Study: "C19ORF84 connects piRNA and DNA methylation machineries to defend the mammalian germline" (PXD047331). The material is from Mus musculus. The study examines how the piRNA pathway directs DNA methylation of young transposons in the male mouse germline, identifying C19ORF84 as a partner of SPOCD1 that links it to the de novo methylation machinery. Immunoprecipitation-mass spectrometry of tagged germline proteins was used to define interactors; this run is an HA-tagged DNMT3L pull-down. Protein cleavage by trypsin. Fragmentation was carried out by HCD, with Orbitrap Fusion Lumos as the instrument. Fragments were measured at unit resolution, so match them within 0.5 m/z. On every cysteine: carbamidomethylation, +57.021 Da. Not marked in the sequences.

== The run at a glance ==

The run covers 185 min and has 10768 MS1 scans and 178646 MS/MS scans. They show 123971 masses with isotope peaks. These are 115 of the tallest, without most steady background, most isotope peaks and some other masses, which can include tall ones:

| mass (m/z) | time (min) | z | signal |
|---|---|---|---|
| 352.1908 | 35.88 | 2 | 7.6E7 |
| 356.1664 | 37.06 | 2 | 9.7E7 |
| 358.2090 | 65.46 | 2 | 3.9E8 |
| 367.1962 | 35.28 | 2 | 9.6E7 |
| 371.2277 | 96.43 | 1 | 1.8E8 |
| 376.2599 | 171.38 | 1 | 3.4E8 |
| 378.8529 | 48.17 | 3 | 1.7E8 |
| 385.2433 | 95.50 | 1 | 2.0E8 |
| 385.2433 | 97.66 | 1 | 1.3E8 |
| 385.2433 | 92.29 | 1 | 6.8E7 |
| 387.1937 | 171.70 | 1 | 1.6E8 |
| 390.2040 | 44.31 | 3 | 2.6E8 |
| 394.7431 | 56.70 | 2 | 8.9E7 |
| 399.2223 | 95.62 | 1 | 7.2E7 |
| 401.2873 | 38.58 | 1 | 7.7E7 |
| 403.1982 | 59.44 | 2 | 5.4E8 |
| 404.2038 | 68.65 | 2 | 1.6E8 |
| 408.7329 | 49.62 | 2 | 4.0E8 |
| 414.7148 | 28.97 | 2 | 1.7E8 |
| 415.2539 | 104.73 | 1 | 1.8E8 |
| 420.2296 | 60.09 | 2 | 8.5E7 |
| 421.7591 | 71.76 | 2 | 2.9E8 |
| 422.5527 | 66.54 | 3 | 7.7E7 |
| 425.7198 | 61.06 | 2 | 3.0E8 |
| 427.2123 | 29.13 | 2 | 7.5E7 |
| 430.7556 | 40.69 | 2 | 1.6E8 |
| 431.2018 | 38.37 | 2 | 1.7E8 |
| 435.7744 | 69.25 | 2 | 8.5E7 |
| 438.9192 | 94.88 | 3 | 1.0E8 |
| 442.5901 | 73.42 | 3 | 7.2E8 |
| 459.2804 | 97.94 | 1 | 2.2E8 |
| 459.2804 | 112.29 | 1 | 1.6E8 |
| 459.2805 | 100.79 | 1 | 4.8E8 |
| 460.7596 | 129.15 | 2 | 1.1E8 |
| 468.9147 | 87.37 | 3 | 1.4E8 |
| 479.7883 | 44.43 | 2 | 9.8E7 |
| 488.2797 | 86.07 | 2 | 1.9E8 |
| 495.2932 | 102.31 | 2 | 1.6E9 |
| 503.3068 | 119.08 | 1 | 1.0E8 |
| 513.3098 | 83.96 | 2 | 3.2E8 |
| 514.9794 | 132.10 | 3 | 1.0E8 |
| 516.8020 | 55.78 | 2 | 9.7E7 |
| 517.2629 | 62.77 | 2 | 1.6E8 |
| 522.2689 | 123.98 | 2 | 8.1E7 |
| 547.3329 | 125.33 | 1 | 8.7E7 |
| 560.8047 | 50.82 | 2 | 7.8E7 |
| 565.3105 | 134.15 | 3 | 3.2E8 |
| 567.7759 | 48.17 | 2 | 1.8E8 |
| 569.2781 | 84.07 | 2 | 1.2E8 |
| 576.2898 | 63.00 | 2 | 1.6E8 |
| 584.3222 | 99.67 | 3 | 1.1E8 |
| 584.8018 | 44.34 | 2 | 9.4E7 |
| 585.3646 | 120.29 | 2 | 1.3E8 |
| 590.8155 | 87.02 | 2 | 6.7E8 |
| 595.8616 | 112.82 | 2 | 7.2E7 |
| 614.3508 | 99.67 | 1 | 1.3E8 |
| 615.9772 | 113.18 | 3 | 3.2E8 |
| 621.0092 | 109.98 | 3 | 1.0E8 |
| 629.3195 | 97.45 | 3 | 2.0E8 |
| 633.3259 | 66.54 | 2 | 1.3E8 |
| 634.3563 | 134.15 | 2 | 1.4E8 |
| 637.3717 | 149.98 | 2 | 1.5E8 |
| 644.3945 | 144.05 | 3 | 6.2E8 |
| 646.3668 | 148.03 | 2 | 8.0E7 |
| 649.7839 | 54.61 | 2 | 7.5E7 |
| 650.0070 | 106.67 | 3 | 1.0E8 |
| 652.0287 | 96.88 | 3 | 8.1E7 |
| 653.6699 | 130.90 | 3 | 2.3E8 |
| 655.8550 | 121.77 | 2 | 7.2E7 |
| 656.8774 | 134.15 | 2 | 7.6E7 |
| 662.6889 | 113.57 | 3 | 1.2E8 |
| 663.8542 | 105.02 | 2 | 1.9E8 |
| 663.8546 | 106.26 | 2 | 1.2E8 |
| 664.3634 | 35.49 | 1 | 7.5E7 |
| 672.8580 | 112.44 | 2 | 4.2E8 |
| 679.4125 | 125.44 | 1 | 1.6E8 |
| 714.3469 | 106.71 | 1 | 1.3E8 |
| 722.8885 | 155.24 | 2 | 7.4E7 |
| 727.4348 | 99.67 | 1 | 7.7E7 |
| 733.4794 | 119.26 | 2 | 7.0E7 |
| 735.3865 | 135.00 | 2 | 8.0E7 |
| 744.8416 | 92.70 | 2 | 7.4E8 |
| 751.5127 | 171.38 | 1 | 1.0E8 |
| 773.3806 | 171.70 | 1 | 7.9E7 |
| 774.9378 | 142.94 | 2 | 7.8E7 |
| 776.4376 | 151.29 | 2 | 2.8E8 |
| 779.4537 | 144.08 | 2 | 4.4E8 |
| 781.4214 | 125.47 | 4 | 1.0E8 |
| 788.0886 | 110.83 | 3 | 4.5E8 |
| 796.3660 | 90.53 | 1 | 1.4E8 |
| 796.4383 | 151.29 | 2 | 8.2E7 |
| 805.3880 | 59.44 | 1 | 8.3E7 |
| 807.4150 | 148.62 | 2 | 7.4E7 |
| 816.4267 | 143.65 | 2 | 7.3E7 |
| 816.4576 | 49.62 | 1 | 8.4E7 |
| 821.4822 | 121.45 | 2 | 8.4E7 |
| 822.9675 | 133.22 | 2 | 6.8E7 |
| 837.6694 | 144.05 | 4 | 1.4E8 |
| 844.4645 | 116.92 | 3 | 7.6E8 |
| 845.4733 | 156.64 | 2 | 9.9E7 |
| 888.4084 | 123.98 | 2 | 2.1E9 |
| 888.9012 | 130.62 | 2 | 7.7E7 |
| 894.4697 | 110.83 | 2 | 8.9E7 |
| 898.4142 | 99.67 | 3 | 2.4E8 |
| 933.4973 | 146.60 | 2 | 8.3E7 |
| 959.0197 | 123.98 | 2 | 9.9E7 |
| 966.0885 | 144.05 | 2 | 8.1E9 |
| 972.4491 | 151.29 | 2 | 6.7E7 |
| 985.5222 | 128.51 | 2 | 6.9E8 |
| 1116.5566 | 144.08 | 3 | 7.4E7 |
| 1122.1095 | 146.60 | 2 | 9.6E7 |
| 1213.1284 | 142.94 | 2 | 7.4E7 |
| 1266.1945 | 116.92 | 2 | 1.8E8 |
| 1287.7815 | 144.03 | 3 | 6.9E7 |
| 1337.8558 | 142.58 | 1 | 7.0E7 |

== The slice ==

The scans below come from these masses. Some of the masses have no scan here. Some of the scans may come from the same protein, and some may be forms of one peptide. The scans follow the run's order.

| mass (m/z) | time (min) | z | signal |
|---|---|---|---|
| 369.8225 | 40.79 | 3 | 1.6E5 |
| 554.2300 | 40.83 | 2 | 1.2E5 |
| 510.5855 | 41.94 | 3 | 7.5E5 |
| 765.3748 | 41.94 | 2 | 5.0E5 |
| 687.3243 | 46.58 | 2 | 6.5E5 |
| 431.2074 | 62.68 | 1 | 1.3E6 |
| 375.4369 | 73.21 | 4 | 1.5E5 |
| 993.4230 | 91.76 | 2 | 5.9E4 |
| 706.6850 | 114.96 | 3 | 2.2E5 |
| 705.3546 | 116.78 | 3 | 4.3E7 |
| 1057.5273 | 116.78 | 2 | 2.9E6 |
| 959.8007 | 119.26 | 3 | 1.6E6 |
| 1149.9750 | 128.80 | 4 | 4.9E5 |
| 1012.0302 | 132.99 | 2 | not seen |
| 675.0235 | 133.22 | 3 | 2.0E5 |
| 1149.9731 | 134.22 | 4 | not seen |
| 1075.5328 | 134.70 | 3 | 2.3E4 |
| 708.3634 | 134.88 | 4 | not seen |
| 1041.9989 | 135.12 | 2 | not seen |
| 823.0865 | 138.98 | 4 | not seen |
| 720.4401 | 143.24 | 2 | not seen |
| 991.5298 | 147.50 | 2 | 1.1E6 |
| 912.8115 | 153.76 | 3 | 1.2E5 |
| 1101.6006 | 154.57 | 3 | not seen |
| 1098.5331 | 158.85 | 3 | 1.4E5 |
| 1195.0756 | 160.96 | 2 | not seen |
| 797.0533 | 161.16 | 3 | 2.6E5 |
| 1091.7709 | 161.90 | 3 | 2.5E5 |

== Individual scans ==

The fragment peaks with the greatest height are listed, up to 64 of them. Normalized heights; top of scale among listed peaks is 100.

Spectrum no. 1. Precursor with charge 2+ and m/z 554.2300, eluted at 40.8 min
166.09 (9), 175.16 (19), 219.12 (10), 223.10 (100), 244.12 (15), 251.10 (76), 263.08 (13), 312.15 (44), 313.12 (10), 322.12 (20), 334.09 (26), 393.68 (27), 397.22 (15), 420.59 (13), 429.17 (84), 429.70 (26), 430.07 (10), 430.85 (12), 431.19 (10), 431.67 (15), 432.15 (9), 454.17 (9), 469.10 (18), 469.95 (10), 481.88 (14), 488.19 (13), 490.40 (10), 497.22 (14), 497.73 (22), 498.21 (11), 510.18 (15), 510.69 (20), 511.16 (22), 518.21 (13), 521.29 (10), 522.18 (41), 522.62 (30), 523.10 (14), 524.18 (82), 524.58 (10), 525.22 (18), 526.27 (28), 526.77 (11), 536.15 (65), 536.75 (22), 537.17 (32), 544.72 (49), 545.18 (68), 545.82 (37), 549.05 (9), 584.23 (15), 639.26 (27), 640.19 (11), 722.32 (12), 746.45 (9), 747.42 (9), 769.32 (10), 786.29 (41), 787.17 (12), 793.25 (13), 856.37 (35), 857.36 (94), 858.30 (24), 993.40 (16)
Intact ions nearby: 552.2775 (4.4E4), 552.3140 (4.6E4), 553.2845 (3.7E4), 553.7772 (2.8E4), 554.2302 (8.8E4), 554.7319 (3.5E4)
Best candidate: SYAM(ox)DPDHR (confident, 99%)
Identified fragments:
175.16  y1
223.10  a2
251.10  b2
312.15  y2
322.12  b3
393.68  y6++
429.17  y7++
469.10  b4
510.69  y8++
524.18  y4
545.18  parent-H2O++
584.23  b5
639.26  y5
640.19  y5 isotope
769.32  y6-NH3
786.29  y6
787.17  y6 isotope
857.36  y7
858.30  y7 isotope

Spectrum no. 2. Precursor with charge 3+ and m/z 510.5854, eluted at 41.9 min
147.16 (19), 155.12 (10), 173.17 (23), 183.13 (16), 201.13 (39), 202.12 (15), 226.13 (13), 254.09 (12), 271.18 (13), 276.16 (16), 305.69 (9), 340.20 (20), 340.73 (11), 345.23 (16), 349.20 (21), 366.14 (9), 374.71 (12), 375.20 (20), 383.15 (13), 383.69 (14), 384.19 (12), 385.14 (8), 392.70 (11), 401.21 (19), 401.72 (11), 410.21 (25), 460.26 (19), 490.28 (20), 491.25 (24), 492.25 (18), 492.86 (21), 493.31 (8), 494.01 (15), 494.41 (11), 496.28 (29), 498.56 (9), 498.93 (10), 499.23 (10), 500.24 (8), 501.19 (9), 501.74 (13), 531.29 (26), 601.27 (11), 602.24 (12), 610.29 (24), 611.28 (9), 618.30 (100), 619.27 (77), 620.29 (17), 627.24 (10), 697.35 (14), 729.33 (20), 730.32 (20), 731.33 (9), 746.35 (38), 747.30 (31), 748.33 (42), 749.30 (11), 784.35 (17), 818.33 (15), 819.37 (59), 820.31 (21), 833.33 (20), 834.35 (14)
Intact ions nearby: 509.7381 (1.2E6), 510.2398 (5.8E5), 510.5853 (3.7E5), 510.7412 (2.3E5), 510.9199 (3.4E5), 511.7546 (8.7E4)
Best candidate: RNPQNSSQSADGLR (confident, 99%)
Identified fragments:
254.09  b2-NH3
271.18  b2
305.69  b5++
340.20  a3
345.23  y3
349.20  b6++
392.70  b7++
460.26  y4
496.28  b4
531.29  y5
601.27  y6-NH3
610.29  b5
611.28  b5 isotope
618.30  y6
697.35  b6
746.35  y7
784.35  b7
833.33  y8

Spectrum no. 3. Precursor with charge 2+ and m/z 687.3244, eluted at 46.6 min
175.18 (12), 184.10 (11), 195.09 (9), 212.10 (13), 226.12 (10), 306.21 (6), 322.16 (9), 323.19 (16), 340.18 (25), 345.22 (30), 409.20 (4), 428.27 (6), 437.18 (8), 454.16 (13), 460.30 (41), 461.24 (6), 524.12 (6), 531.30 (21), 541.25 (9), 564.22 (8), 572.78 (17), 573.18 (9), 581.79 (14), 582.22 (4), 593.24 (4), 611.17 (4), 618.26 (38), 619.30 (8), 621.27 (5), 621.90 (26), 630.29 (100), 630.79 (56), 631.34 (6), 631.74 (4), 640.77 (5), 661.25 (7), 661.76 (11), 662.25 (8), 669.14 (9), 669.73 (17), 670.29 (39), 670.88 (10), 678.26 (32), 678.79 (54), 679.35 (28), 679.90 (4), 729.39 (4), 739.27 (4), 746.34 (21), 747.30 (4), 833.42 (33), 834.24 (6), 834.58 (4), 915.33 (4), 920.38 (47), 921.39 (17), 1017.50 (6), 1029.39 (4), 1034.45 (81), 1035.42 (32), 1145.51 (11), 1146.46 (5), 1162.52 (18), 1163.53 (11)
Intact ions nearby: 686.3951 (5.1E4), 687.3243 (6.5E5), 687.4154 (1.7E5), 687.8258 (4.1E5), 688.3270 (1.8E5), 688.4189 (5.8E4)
Compared with scan 2, the neutral mass is about 156.10 Da lighter. Shared peaks include that scan's y3, y4, y5, y6, y7 and y8. Shifted by that mass: that scan's b4 to 340.18 (b3 here), b5 to 454.16 (b4 here), b6 to 541.25 (b5 here).
Best candidate: NPQNSSQSADGLR (confident, 99%)
Identified fragments:
175.18  y1
184.10  a2
195.09  b2-NH3
212.10  b2
322.16  b3-H2O
323.19  b3-NH3
340.18  b3
345.22  y3
437.18  b4-NH3
454.16  b4
460.30  y4
461.24  y4 isotope
524.12  b5-NH3
531.30  y5
541.25  b5
572.78  y11-H2O++
581.79  y11++
611.17  b6-NH3
618.26  y6
619.30  y6 isotope
621.27  y12-H2O++
630.29  y12++
678.79  parent-H2O++
729.39  y7-NH3
739.27  b7-NH3
746.34  y7
747.30  y7 isotope
833.42  y8
834.24  y8 isotope
920.38  y9
921.39  y9 isotope
1017.50  y10-NH3
1029.39  b10
1034.45  y10
1035.42  y10 isotope
1145.51  y11-NH3
1146.46  y11-NH3 isotope
1162.52  y11
1163.53  y11 isotope

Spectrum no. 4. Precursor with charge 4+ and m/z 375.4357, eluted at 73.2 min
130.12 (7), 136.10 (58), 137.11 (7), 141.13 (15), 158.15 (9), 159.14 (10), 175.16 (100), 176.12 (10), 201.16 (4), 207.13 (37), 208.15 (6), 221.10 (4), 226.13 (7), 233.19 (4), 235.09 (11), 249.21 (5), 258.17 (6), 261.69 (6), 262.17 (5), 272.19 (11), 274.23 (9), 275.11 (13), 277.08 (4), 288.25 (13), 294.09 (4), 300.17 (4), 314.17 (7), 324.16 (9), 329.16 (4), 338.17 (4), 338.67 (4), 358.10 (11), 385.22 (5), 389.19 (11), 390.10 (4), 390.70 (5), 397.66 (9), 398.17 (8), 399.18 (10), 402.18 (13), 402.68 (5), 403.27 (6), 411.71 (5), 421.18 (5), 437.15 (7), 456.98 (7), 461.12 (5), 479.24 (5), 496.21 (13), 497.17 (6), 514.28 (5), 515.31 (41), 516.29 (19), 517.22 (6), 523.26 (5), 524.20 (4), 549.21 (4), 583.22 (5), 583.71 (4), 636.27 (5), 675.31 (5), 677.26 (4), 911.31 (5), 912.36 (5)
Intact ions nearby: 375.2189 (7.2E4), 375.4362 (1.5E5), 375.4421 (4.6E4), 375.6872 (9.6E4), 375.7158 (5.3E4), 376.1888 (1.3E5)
Best candidate: ANATGGGGHVQM(ox)VQR (confident, 99%)
Identified fragments:
158.15  a2 or y1-NH3
175.16  y1
275.11  y4++
324.16  y8+++
358.10  b4
402.18  y3
411.71  b10++
514.28  y9++
677.26  y5

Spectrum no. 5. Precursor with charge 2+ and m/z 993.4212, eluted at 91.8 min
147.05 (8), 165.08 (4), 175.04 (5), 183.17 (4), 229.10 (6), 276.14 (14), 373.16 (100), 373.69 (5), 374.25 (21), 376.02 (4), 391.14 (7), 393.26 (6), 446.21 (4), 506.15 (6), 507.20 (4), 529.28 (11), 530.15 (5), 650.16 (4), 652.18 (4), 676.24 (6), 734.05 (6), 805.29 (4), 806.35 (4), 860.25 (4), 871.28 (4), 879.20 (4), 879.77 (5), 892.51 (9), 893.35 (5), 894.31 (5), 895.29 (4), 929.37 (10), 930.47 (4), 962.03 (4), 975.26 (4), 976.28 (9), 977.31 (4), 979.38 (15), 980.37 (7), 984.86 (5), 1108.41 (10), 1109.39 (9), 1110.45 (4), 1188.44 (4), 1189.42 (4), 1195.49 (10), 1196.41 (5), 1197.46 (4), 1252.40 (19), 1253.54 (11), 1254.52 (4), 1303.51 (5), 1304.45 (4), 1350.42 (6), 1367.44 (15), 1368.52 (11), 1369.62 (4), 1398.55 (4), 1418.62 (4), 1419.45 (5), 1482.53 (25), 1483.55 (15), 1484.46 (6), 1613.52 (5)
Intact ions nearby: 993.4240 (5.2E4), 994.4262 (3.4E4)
Best candidate: LDFQDDGSESSEM(ox)GVPTR (confident, 99%)
Identified fragments:
175.04  y1
229.10  b2
276.14  y2
373.16  y3
376.02  b3
529.28  y5
530.15  y5 isotope
676.24  y6
805.29  y7
860.25  b8-H2O
892.51  y8
893.35  y8 isotope
979.38  y9
980.37  y9 isotope
1108.41  y10
1109.39  y10 isotope
1195.49  y11
1196.41  y11 isotope
1252.40  y12
1253.54  y12 isotope
1350.42  y13-NH3
1367.44  y13
1368.52  y13 isotope
1482.53  y14
1483.55  y14 isotope
1613.52  b15

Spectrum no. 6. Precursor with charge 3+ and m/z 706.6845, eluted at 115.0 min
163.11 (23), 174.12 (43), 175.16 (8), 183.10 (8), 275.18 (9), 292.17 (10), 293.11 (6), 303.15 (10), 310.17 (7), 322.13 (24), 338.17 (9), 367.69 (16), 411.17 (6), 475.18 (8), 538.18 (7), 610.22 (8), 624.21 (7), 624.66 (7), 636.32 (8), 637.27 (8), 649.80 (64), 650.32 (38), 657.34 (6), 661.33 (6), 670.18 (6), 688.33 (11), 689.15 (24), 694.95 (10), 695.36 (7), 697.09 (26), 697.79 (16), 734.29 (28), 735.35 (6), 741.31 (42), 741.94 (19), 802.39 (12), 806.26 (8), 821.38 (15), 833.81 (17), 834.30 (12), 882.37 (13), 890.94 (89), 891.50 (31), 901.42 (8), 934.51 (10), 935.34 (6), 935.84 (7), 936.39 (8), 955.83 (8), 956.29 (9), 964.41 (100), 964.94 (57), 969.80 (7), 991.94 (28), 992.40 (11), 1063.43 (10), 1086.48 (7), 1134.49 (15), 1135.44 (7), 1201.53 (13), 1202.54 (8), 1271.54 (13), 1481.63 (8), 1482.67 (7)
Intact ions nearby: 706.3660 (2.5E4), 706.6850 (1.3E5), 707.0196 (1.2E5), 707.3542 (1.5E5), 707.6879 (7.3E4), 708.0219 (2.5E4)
Best candidate: W(kyn)FNGQPIHAELSPVTDFR (fairly confident, 90%)
Identified fragments:
163.11  a1
322.13  y2
338.17  b2
367.69  y6++ or b6++
411.17  y7++
538.18  y4
636.32  y11++
649.80  b11++
734.29  y6 or b6
741.31  y13++ or b13++
821.38  y7
833.81  y15++
882.37  y16-NH3++ or y16-H2O++
890.94  y16++
934.51  y8
935.34  y8 isotope
964.41  y17++
1063.43  y9
1134.49  y10
1135.44  y10 isotope
1271.54  y11
1481.63  b13 or y13

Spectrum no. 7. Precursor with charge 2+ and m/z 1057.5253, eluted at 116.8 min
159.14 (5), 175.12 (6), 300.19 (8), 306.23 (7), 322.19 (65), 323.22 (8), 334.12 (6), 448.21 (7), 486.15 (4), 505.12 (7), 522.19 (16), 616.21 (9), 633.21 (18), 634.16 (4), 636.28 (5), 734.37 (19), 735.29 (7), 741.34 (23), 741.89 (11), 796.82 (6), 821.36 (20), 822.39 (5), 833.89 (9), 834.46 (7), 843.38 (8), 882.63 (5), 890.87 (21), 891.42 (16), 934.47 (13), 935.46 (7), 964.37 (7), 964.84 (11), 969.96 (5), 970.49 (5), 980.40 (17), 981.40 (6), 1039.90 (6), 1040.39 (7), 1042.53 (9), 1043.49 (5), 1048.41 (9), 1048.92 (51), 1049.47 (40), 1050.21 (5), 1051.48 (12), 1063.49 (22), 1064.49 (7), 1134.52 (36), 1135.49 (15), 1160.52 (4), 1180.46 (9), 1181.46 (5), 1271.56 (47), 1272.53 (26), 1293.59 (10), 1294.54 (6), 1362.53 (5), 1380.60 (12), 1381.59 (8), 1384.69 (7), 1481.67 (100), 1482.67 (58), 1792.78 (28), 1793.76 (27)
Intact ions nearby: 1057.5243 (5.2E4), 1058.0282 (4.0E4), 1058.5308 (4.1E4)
Compared with scan 6, this peptide measures about 4.00 Da lighter. The peaks in common include scan 6's y8, y9, y10, y11, y11++, y15++, y16++ and y17++. Moved by the same mass: scan 6's b2 to 334.12.
Best candidate: WFNGQPIHAELSPVTDFR (confident, 99%)
Identified fragments:
175.12  y1
306.23  a2
322.19  y2
334.12  b2
448.21  b3
505.12  b4
616.21  b5-NH3
633.21  b5
634.16  b5 isotope
636.28  y11++
734.37  y6
735.29  y6 isotope
741.34  y13++
821.36  y7
822.39  y7 isotope
833.89  y15++
843.38  b7
890.87  y16++
934.47  y8
935.46  y8 isotope
964.84  y17++
970.49  b17++
980.40  b8
981.40  b8 isotope
1048.41  parent-H2O++
1049.47  parent-NH3++
1051.48  b9
1063.49  y9
1064.49  y9 isotope
1134.52  y10
1135.49  y10 isotope
1180.46  b10
1181.46  b10 isotope
1271.56  y11
1272.53  y11 isotope
1293.59  b11
1294.54  b11 isotope
1362.53  b12-H2O
1380.60  b12
1381.59  b12 isotope
1384.69  y12
1481.67  y13
1482.67  y13 isotope
1792.78  b16
1793.76  b16 isotope

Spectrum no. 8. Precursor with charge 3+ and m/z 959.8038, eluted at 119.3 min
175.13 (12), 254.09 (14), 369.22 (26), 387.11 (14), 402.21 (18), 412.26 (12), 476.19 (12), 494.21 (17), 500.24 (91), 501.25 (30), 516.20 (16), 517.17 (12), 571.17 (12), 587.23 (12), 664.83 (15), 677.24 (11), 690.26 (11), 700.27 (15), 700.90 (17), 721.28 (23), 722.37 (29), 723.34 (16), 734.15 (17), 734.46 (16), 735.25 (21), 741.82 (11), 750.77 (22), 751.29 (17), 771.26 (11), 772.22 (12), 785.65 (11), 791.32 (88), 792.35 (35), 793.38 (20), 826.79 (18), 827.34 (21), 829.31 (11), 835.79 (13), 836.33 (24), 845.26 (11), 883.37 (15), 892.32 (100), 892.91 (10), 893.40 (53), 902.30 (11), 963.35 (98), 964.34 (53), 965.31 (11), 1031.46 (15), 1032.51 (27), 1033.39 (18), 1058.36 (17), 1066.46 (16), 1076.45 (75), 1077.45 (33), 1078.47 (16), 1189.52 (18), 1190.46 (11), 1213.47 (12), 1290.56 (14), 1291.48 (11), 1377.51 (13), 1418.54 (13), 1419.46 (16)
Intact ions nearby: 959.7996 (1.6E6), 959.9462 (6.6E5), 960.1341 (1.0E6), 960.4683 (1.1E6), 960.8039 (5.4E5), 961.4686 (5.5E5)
Best candidate: AIHTAPVASM(ox)AFDATSTLLATGGCDGAVR (confident, 99%)
Identified fragments:
175.13  y1
402.21  y4
476.19  b5-H2O
494.21  b5
517.17  y5
664.83  b13++
677.24  y6
690.26  b7
700.27  b14++
734.15  y7
741.82  b15-H2O++
750.77  b15++
791.32  y8
792.35  y8 isotope
835.79  b17-H2O++
892.32  y9
963.35  y10
964.34  y10 isotope
1066.46  b11
1076.45  y11
1077.45  y11 isotope
1189.52  y12
1190.46  y12 isotope
1213.47  b12
1290.56  y13
1291.48  y13 isotope
1377.51  y14

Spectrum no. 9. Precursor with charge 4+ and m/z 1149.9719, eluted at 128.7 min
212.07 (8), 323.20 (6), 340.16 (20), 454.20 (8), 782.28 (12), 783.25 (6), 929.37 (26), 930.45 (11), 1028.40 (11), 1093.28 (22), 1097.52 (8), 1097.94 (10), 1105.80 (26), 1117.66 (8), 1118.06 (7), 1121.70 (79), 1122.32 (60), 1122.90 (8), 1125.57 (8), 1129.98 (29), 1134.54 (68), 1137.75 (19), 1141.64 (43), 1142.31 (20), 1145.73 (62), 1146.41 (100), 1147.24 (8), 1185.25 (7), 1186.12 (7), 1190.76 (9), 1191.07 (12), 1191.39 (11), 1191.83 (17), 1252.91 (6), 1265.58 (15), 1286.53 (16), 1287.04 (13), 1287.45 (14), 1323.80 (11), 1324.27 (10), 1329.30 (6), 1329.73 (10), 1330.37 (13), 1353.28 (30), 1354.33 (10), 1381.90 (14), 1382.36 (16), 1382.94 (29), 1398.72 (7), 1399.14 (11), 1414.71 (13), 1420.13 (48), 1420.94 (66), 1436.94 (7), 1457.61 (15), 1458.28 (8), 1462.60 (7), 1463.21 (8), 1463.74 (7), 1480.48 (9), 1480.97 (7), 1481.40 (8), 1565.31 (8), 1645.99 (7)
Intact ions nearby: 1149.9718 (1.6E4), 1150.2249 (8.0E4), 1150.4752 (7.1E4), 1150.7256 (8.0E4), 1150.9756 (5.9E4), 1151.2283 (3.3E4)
Best candidate: NPQNSAQTADGSHCAVSDVEM(ox)QEHYDEFFEEVFTEM(ox)EEK (confident, 99%)
Identified fragments:
212.07  b2
323.20  b3-NH3
340.16  b3
454.20  b4
782.28  y6
783.25  y6 isotope
929.37  y7
930.45  y7 isotope
1028.40  y8
1145.73  parent-H2O++++
1191.07  y29+++
1191.83  y18++
1252.91  y31+++
1286.53  y10
1329.73  y20++
1381.90  y35+++
1420.13  y36+++
1436.94  y22++
1462.60  y37+++
1480.48  y23++
1565.31  y25++

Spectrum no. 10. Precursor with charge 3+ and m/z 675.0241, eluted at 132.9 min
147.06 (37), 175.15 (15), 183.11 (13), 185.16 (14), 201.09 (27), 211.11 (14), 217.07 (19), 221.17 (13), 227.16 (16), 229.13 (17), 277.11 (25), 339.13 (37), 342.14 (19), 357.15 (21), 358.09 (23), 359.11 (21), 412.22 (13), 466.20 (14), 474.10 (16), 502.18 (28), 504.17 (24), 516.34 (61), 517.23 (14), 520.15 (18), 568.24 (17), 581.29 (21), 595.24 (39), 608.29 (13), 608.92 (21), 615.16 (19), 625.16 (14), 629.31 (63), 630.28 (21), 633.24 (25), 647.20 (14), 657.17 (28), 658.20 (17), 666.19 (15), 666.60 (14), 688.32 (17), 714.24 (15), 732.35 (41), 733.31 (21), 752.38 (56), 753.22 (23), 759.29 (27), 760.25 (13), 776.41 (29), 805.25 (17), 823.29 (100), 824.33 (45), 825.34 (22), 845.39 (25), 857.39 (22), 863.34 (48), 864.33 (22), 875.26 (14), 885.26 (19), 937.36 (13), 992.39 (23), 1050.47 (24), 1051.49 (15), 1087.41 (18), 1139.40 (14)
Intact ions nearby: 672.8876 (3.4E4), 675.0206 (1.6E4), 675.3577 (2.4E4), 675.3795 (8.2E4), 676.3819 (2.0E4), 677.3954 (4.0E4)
Best candidate: EVQYIVLQNIATM(ox)SIER (confident, 99%)
Identified fragments:
175.15  y1
201.09  a2
229.13  b2
339.13  b3-H2O
357.15  b3
412.22  y7++
502.18  b4-H2O
504.17  y4
520.15  b4
633.24  b5
732.35  b6
733.31  b6 isotope
752.38  y6 or y13++
823.29  y7
824.33  y7 isotope
845.39  b7
1050.47  y9
1051.49  y9 isotope
1087.41  b9

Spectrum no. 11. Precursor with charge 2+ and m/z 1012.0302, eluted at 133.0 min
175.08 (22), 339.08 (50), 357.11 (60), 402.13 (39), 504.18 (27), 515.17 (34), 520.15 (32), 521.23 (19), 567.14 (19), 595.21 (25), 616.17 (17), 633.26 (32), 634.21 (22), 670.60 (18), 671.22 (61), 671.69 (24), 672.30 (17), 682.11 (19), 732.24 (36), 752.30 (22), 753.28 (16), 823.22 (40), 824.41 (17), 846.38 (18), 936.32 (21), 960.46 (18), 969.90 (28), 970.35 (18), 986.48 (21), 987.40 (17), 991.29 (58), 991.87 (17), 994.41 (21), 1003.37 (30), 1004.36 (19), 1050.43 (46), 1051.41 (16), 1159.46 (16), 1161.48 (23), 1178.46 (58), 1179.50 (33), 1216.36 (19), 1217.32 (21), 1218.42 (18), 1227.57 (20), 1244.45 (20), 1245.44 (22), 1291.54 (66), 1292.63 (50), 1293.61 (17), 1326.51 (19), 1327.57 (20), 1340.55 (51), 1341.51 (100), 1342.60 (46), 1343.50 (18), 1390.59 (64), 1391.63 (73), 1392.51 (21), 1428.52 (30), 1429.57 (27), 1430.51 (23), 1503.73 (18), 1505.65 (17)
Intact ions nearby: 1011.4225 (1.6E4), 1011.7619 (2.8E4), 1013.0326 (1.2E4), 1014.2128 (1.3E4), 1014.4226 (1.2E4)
Same neutral mass as scan 10, at another charge and at about the same time. Shared peaks include scan 10's b3, b4, b5, b6, y1, y4, y7 and y9.
Best candidate: EVQYIVLQNIATM(ox)SIER (confident, 99%)
Identified fragments:
175.08  y1
339.08  b3-H2O
357.11  b3
504.18  y4
520.15  b4
616.17  b5-NH3
633.26  b5
732.24  b6
752.30  y6
823.22  y7
824.41  y7 isotope
936.32  y8
1050.43  y9
1051.41  y9 isotope
1161.48  y10-NH3
1178.46  y10
1179.50  y10 isotope
1291.54  y11
1292.63  y11 isotope
1390.59  y12
1503.73  y13

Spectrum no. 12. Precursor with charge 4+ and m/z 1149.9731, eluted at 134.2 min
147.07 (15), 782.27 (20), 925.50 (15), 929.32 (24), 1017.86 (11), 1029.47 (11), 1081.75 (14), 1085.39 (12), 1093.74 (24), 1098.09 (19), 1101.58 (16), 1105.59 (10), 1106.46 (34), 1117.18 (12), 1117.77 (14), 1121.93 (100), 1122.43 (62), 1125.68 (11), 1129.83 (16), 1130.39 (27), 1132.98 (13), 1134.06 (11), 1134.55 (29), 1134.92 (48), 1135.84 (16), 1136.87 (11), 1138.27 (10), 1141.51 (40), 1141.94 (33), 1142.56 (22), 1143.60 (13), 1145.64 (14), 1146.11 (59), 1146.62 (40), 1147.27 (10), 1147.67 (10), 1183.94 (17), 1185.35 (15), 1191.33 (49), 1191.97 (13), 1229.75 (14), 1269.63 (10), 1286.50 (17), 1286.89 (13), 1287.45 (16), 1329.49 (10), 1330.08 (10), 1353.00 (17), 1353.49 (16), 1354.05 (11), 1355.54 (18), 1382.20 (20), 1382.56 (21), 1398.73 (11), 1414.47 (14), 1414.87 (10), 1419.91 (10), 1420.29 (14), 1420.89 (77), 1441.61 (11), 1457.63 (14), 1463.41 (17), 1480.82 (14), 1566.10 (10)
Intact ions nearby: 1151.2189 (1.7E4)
Same precursor as scan 9, but 6 min later. The peaks in common include that scan's y6, y7, y10 and y35+++.
Best candidate: NPQNSAQTADGSHCAVSDVEM(ox)QEHYDEFFEEVFTEM(ox)EEK (fairly confident, 90%)
Identified fragments:
147.07  y1
782.27  y6
929.32  y7
1145.64  parent-H2O++++
1286.50  y10
1329.49  y20++ or y33+++
1353.00  y34+++
1382.20  y35+++

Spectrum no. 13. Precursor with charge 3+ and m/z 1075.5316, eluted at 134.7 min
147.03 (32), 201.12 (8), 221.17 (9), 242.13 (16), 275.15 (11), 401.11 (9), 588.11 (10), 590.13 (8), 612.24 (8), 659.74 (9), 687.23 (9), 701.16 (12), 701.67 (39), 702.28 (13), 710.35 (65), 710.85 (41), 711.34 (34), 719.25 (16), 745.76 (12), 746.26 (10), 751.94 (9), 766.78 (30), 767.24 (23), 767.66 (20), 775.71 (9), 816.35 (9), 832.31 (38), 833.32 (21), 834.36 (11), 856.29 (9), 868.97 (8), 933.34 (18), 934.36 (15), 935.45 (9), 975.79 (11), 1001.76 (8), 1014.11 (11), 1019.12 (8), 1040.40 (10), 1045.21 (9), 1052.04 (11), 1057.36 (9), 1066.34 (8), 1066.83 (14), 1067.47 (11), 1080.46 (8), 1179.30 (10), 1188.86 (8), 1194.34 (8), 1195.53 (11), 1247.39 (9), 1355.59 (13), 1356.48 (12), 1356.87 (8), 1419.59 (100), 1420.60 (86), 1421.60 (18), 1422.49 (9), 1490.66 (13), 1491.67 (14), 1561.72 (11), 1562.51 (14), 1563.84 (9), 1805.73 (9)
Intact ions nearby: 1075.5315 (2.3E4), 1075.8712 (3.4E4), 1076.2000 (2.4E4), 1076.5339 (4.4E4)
Best candidate: EQGTLTGM(ox)NETSATLIAAPQNFTPSM(ox)ILQK (fairly confident, 90%)
Identified fragments:
147.03  y1
275.15  y2
590.13  b11++
612.24  b6-H2O
687.23  b7
710.35  y12++
719.25  b14++
745.76  y13++
766.78  b15-H2O++
775.71  b15++
832.31  y7
833.32  y7 isotope
933.34  y8
1080.46  y9
1247.39  b12-H2O
1419.59  y12
1420.60  y12 isotope
1490.66  y13
1491.67  y13 isotope
1561.72  y14
1805.73  b18

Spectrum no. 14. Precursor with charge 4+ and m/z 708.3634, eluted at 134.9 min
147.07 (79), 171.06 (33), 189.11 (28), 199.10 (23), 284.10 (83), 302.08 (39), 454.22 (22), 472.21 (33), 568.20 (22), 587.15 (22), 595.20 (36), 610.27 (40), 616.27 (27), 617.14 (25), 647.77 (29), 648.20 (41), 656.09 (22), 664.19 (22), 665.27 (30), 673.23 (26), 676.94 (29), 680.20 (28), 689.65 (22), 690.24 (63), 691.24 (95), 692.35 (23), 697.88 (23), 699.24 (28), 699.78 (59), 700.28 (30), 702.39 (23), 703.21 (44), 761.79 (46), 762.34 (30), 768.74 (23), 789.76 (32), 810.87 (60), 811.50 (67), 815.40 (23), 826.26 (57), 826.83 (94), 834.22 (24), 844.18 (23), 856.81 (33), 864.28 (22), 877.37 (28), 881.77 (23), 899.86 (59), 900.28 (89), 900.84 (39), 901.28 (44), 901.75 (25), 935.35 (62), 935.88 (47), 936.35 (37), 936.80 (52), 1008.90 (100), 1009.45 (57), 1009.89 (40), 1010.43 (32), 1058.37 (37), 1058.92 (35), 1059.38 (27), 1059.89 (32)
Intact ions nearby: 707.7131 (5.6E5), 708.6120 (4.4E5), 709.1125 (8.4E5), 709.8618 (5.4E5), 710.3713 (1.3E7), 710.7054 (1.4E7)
Best candidate: STLVAGSVVM(ox)AFEEVCPDRIDLIHR (confident, 99%)
Identified fragments:
189.11  b2
302.08  b3
454.22  b5-H2O
472.21  b5
616.27  b7
647.77  y10++
673.23  y16+++
761.79  y12++
810.87  y21+++
826.83  y13++
881.77  y23+++
900.28  y14++
935.35  y15++
1008.90  y16++
1058.37  y17++

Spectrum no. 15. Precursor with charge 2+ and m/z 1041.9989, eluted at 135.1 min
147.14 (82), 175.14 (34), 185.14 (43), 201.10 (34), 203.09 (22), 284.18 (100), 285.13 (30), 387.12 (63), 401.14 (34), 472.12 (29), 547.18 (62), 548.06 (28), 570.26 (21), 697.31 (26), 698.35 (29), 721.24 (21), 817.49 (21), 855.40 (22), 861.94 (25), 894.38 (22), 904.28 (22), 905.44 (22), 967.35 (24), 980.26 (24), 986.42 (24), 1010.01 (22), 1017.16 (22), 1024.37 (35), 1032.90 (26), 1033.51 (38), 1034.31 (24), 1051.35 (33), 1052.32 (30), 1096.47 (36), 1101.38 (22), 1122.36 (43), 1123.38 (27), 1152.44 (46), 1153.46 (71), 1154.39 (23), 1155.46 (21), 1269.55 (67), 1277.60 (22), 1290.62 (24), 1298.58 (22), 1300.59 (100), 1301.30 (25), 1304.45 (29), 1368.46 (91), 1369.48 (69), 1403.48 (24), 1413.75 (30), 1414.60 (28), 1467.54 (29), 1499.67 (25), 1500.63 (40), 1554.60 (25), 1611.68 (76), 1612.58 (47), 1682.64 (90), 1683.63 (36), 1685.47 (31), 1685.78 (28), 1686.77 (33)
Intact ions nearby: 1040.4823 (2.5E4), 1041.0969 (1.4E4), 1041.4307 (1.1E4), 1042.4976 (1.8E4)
Best candidate: STLVAGSVVM(ox)AFEEVCPDR (confident, 99%)
Identified fragments:
175.14  y1
284.18  b3-H2O
387.12  y3
401.14  b4
472.12  b5
547.18  y4
548.06  y4 isotope
697.31  b8-H2O
904.28  y7
1032.90  parent-H2O++
1051.35  y8
1122.36  y9
1123.38  y9 isotope
1269.55  y10
1290.62  b13-H2O
1368.46  y11
1369.48  y11 isotope
1467.54  y12
1554.60  y13
1611.68  y14
1612.58  y14 isotope
1682.64  y15
1683.63  y15 isotope

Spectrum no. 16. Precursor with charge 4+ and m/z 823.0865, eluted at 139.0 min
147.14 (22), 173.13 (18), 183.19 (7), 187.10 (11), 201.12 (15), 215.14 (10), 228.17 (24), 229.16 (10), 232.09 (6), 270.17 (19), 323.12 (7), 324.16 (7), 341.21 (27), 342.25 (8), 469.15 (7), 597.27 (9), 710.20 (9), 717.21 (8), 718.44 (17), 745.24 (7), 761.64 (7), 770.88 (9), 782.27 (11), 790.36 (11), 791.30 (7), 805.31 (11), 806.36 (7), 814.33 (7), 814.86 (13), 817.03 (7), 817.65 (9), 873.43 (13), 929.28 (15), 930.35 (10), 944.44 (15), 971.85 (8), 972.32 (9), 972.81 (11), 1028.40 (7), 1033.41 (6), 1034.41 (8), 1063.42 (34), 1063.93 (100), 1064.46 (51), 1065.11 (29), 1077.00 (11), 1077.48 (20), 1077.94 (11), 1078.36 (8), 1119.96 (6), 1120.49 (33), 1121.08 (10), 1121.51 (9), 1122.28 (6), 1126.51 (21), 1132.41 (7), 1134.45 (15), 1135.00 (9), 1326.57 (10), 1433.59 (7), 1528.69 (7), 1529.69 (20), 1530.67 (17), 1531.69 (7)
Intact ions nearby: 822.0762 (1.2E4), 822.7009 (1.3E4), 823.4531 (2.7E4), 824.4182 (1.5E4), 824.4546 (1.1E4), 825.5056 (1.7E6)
Best candidate: CAVSDVEM(ox)QEHYDEFFEEVFTEM(ox)EEK (fairly confident, 90%)
Identified fragments:
147.14  y1
232.09  b2
341.21  y5++
717.21  y11++
782.27  y6
929.28  y7 or b15++
1028.40  y8
1063.42  y16++
1433.59  y11
1529.69  y24++

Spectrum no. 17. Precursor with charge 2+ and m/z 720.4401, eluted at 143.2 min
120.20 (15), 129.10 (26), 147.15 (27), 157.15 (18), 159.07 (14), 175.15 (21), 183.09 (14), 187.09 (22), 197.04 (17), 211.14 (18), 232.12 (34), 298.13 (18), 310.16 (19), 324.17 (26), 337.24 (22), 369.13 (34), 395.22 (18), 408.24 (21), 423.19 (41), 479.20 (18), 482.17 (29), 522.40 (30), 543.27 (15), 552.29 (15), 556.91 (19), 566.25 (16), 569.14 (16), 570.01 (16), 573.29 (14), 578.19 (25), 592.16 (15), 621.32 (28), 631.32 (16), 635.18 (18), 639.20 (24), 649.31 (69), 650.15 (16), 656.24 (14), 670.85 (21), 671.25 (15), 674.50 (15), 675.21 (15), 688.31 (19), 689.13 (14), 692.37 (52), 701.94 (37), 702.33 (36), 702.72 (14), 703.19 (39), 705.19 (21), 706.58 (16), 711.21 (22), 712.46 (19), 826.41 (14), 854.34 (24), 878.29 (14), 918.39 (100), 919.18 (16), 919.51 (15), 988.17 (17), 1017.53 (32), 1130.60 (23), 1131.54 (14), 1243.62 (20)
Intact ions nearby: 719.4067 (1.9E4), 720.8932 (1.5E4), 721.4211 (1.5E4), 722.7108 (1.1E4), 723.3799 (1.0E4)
Best candidate: VPIIVPVMM(ox)LAIK (tentative, 55%); or VPIIVPVM(ox)MLAIK (tentative, 45%)
Identified fragments for the leading candidate:
129.10  y1-H2O
147.15  y1
197.04  b2
310.16  b3
395.22  a4
423.19  b4
522.40  b5
573.29  y5-H2O
670.85  y12++
711.21  parent-H2O++
918.39  y8
1017.53  y9
1130.60  y10
1131.54  y10 isotope
1243.62  y11

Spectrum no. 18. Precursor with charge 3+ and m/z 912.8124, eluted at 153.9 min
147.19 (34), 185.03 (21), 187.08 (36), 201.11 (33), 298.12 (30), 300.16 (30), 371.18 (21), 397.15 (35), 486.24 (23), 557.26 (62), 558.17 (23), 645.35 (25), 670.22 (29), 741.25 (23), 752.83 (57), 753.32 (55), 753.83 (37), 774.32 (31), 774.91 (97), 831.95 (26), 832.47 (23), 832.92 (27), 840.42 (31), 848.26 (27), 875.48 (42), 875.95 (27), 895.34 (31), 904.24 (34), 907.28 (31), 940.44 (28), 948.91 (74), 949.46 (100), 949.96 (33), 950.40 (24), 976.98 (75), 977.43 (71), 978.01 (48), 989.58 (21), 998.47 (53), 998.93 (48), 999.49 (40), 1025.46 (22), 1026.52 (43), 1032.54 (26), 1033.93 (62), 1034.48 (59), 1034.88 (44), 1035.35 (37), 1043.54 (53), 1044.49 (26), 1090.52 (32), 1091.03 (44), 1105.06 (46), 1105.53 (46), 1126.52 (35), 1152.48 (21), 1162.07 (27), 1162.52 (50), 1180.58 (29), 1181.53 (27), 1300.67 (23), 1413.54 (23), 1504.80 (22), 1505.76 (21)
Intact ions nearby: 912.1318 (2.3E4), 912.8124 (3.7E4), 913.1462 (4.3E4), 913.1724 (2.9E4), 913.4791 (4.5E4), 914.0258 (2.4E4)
Best candidate: DLEQALAVFSGTPGGLHPALCSLNLR (fairly confident, 90%)
Identified fragments:
201.11  a2
371.18  b7++
486.24  b4
557.26  b5
558.17  b5 isotope
670.22  b6
741.25  b7
752.83  y14++
831.95  y16++
840.42  b8
875.48  y7
875.95  y17++
940.44  y18-NH3++ or y18-H2O++
949.46  y18++
989.58  y19-H2O++
998.47  y19++
1033.93  y20++
1043.54  y9
1044.49  y9 isotope
1091.03  y21++
1126.52  y22++
1180.58  y10
1504.80  y14
1505.76  y14 isotope

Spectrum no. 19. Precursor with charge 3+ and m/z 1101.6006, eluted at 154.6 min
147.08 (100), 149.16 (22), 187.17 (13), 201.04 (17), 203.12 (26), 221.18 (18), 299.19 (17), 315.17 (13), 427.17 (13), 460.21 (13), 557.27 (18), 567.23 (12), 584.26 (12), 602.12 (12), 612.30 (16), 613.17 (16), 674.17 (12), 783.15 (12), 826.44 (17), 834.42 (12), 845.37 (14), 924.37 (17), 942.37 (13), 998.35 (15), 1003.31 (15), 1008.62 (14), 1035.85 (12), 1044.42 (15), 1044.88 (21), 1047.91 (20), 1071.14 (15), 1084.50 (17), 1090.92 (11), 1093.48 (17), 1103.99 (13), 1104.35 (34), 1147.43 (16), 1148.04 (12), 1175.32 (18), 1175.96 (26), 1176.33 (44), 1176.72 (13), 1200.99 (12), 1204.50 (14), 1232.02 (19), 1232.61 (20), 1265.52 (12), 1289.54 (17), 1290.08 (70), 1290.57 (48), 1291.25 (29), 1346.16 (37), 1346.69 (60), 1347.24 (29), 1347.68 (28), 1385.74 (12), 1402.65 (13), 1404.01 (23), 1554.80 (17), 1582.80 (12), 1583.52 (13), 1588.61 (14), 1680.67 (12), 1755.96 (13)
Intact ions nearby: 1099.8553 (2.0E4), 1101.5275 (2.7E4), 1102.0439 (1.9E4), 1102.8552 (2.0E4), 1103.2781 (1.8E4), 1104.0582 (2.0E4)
Best candidate: AELGQLIDLGSPLIQLSPEADKENVDSPLLK (fairly confident, 90%)
Identified fragments:
147.08  y1
187.17  y3++
201.04  b2
557.27  y5
612.30  b6
942.37  y17++
998.35  y18++
1103.99  y20++
1147.43  y21++
1175.96  y22++
1232.61  y23++
1290.08  y24++
1290.57  b13-NH3
1346.69  y25++
1402.65  y26++ or b14-H2O
1554.80  y14

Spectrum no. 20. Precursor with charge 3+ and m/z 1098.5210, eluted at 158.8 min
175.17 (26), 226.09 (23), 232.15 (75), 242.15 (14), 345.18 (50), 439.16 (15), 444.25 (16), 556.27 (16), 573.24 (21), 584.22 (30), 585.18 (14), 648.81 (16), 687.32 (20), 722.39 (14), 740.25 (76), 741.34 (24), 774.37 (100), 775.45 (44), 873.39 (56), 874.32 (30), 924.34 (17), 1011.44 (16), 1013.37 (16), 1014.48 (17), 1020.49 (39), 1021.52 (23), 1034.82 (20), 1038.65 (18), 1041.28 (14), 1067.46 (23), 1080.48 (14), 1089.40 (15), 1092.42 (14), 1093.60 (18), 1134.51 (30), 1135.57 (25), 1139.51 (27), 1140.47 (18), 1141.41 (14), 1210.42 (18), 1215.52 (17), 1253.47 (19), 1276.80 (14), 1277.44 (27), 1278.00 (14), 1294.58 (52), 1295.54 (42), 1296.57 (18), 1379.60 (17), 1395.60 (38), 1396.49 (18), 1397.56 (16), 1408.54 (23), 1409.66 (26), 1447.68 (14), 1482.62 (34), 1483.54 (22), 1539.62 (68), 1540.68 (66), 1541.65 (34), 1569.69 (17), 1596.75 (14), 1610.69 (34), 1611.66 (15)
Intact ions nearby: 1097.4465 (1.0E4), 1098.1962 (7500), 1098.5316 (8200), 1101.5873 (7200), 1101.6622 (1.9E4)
Best candidate: GVPQ(deam)GPGFPSLEELCLAGSTCNFVSNEVLGR with an M+1 precursor (doubtful, 35%); or GVPQGPGFPSLEELCLAGSTCNFVSNEVLGR with an M+2 precursor (doubtful, 30%); or GVPQGPGFPSLEELCLAGSTCN(deam)FVSNEVLGR with an M+1 precursor (doubtful, 25%)
Identified fragments for the leading candidate:
175.17  y1
226.09  a3
232.15  y2
345.18  y3
444.25  y4
556.27  y5-NH3
573.24  y5
584.22  b12++
648.81  b13++
687.32  y6
774.37  y7
775.45  y7 isotope
873.39  y8
874.32  y8 isotope
1020.49  y9
1021.52  y9 isotope
1080.48  b21++
1092.42  parent-H2O+++
1134.51  y10
1135.57  y10 isotope
1139.51  a12
1210.42  b23++
1276.80  y23++
1294.58  y11
1295.54  y11 isotope
1395.60  y12
1396.49  y12 isotope
1409.66  b14
1482.62  y13
1483.54  y13 isotope
1539.62  y14
1540.68  y14 isotope
1569.69  b15
1610.69  y15
1611.66  y15 isotope

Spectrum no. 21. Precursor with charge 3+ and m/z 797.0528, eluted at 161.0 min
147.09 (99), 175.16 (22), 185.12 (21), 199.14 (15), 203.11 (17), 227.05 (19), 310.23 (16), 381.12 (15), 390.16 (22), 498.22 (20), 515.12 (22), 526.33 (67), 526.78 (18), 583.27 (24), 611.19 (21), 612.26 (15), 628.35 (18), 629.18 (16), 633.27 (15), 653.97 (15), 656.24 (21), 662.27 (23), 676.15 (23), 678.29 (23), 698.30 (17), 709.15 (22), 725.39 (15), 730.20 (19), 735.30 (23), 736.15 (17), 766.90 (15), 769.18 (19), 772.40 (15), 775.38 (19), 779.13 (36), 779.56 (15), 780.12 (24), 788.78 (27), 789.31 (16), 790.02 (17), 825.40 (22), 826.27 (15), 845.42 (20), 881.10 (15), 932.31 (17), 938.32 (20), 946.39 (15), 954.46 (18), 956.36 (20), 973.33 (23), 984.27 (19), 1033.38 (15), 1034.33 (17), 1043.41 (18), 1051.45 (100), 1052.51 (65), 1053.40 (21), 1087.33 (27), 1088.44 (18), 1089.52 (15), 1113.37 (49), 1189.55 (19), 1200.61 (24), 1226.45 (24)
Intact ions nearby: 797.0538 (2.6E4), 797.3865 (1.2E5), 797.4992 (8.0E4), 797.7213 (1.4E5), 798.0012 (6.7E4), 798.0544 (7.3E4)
Best candidate: TDIANILDWM(ox)LNQDFTTAYK (confident, 99%)
Identified fragments:
147.09  y1
310.23  y2
381.12  y3
498.22  b5-NH3
515.12  b5
583.27  y5
611.19  b6-NH3
628.35  b6
709.15  b12++
730.20  y6
845.42  y7
938.32  y15++
954.46  b16++
956.36  y8-NH3
973.33  y8
1087.33  y9 or y18++
1113.37  b19-H2O++
1189.55  b10
1200.61  y10

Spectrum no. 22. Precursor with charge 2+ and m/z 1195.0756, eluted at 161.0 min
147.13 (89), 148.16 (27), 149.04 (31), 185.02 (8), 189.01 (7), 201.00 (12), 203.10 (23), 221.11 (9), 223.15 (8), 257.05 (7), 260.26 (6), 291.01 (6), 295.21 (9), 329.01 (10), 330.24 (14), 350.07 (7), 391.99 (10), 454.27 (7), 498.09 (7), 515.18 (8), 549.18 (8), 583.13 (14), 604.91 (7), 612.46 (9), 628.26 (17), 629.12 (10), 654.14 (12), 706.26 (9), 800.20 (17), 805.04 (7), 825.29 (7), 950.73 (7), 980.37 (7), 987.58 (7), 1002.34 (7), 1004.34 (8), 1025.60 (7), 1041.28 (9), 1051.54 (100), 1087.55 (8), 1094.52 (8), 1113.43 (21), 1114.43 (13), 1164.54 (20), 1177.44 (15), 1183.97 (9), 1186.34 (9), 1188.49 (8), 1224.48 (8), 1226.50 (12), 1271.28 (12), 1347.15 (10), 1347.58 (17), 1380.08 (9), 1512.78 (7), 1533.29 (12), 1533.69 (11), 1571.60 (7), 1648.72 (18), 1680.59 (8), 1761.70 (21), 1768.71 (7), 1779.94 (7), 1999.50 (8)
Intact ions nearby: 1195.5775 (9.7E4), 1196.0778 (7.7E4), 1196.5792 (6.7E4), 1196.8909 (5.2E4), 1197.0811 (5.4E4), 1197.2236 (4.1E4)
The same neutral mass as scan 21, in a different charge state and at about the same time. Shared peaks include scan 21's b5, b6, y1 and y5.
Best candidate: TDIANILDWM(ox)LNQDFTTAYK (fairly confident, 90%)
Identified fragments:
147.13  y1
189.01  a2
330.24  b3
498.09  b5-NH3
515.18  b5
583.13  y5
628.26  b6
825.29  y13++
1025.60  b9-NH3
1087.55  y9
1186.34  parent-H2O++
1347.58  y11
1533.69  y12
1648.72  y13
1761.70  y14

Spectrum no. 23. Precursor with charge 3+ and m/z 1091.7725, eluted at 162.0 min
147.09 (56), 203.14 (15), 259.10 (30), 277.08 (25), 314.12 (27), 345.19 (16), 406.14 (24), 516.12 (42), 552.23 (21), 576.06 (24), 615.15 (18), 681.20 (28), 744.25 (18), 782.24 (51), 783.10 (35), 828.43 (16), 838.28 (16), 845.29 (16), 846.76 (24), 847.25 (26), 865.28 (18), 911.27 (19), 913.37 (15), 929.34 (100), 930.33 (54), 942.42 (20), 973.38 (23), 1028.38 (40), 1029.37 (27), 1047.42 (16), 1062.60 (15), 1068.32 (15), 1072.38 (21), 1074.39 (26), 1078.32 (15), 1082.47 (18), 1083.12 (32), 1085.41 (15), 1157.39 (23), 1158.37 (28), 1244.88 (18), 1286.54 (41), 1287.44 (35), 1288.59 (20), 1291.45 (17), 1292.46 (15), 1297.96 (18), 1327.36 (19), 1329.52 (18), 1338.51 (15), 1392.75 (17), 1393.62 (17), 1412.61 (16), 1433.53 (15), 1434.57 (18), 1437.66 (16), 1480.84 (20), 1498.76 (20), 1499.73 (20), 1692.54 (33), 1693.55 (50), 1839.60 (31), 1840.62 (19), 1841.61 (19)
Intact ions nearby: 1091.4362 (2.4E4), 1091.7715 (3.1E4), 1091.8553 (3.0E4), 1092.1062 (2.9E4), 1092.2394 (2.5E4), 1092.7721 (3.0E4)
Against scan 16, the neutral mass is about 16.02 Da lighter. The peaks in common include that scan's y1, y6, y8 and y11.
Best candidate: CAVSDVEMQEHYDEFFEEVFTEM(ox)EEK (fairly confident, 90%)
Identified fragments:
147.09  y1
203.14  y3++
259.10  y2-NH3
552.23  y4
681.20  y5
782.24  y6
838.28  b14-H2O++ or y19+++
847.25  b14++
911.27  y7-H2O
913.37  y14++
929.34  y7
930.33  y7 isotope
1028.38  y8
1029.37  y8 isotope
1157.39  y9
1286.54  y10
1287.44  y10 isotope
1433.53  y11
1499.73  b24++
1693.55  b14

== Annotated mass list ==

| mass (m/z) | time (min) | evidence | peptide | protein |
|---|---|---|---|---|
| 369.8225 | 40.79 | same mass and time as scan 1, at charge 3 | SYAM(ox)DPDHR | Ap3b1 |
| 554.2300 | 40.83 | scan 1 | SYAM(ox)DPDHR | Ap3b1 |
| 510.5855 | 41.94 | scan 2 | RNPQNSSQSADGLR | U2af1 |
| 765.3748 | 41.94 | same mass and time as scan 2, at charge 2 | RNPQNSSQSADGLR | U2af1 |
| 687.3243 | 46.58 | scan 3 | NPQNSSQSADGLR | U2af1 |
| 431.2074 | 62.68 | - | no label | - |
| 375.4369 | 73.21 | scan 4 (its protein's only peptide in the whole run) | ANATGGGGHVQM(ox)VQR | Alox5 (rests on one peptide) |
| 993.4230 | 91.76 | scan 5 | LDFQDDGSESSEM(ox)GVPTR | MCG1035416 (A0ABJ3HKR0) |
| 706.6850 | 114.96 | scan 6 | W(kyn)FNGQPIHAELSPVTDFR | U2af1 |
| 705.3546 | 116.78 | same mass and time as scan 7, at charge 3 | WFNGQPIHAELSPVTDFR | U2af1 |
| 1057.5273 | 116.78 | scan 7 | WFNGQPIHAELSPVTDFR | U2af1 |
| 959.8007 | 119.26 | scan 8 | AIHTAPVASM(ox)AFDATSTLLATGGCDGAVR | Tbl3 |
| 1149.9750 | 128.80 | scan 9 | NPQNSAQTADGSHCAVSDVEM(ox)QEHYDEFFEEVFTEM(ox)EEK | a variant or close relative of U2af1 |
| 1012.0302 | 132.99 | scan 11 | EVQYIVLQNIATM(ox)SIER | Ap3b1 |
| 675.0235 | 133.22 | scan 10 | EVQYIVLQNIATM(ox)SIER | Ap3b1 |
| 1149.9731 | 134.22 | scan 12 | NPQNSAQTADGSHCAVSDVEM(ox)QEHYDEFFEEVFTEM(ox)EEK | a variant or close relative of U2af1 |
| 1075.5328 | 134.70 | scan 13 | EQGTLTGM(ox)NETSATLIAAPQNFTPSM(ox)ILQK | Ap3b1 |
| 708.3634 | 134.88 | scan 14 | STLVAGSVVM(ox)AFEEVCPDRIDLIHR | Ap3b1 |
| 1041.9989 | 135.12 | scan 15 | STLVAGSVVM(ox)AFEEVCPDR | Ap3b1 |
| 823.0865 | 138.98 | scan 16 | CAVSDVEM(ox)QEHYDEFFEEVFTEM(ox)EEK | U2af1 |
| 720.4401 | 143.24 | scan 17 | VPIIVPVMM(ox)LAIK (site uncertain) | Ap3b1 |
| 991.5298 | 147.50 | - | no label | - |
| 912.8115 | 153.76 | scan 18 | DLEQALAVFSGTPGGLHPALCSLNLR | Fbxl6 |
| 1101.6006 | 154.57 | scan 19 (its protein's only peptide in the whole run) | AELGQLIDLGSPLIQLSPEADKENVDSPLLK | Gtse1 (rests on one peptide) |
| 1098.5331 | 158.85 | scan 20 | GVPQ(deam)GPGFPSLEELCLAGSTCNFVSNEVLGR with an M+1 precursor (uncertain) | Fbxl6 |
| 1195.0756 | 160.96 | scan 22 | TDIANILDWM(ox)LNQDFTTAYK | Rfc5 |
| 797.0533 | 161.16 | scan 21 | TDIANILDWM(ox)LNQDFTTAYK | Rfc5 |
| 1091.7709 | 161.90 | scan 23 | CAVSDVEMQEHYDEFFEEVFTEM(ox)EEK | U2af1 |

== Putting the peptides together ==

- Scans 1, 10, 11, 13, 14, 15 and 17: 6 peptides of AP-3 complex subunit beta-1 (Ap3b1, Q9Z1T1). These scans cover residues 144-156, 200-224, 291-299, 349-365 and 1007-1036 of its 1105 residues.
- Scans 2, 3, 6, 7, 9, 12, 16 and 23: 5 peptides of Splicing factor U2AF 35 kDa subunit (U2af1, Q9D883) or of its close relatives.
- Scans 18 and 20: 2 peptides of F-box/LRR-repeat protein 6 (Fbxl6, Q9QXW0). These scans cover residues 340-370 and 448-473 of its 535 residues.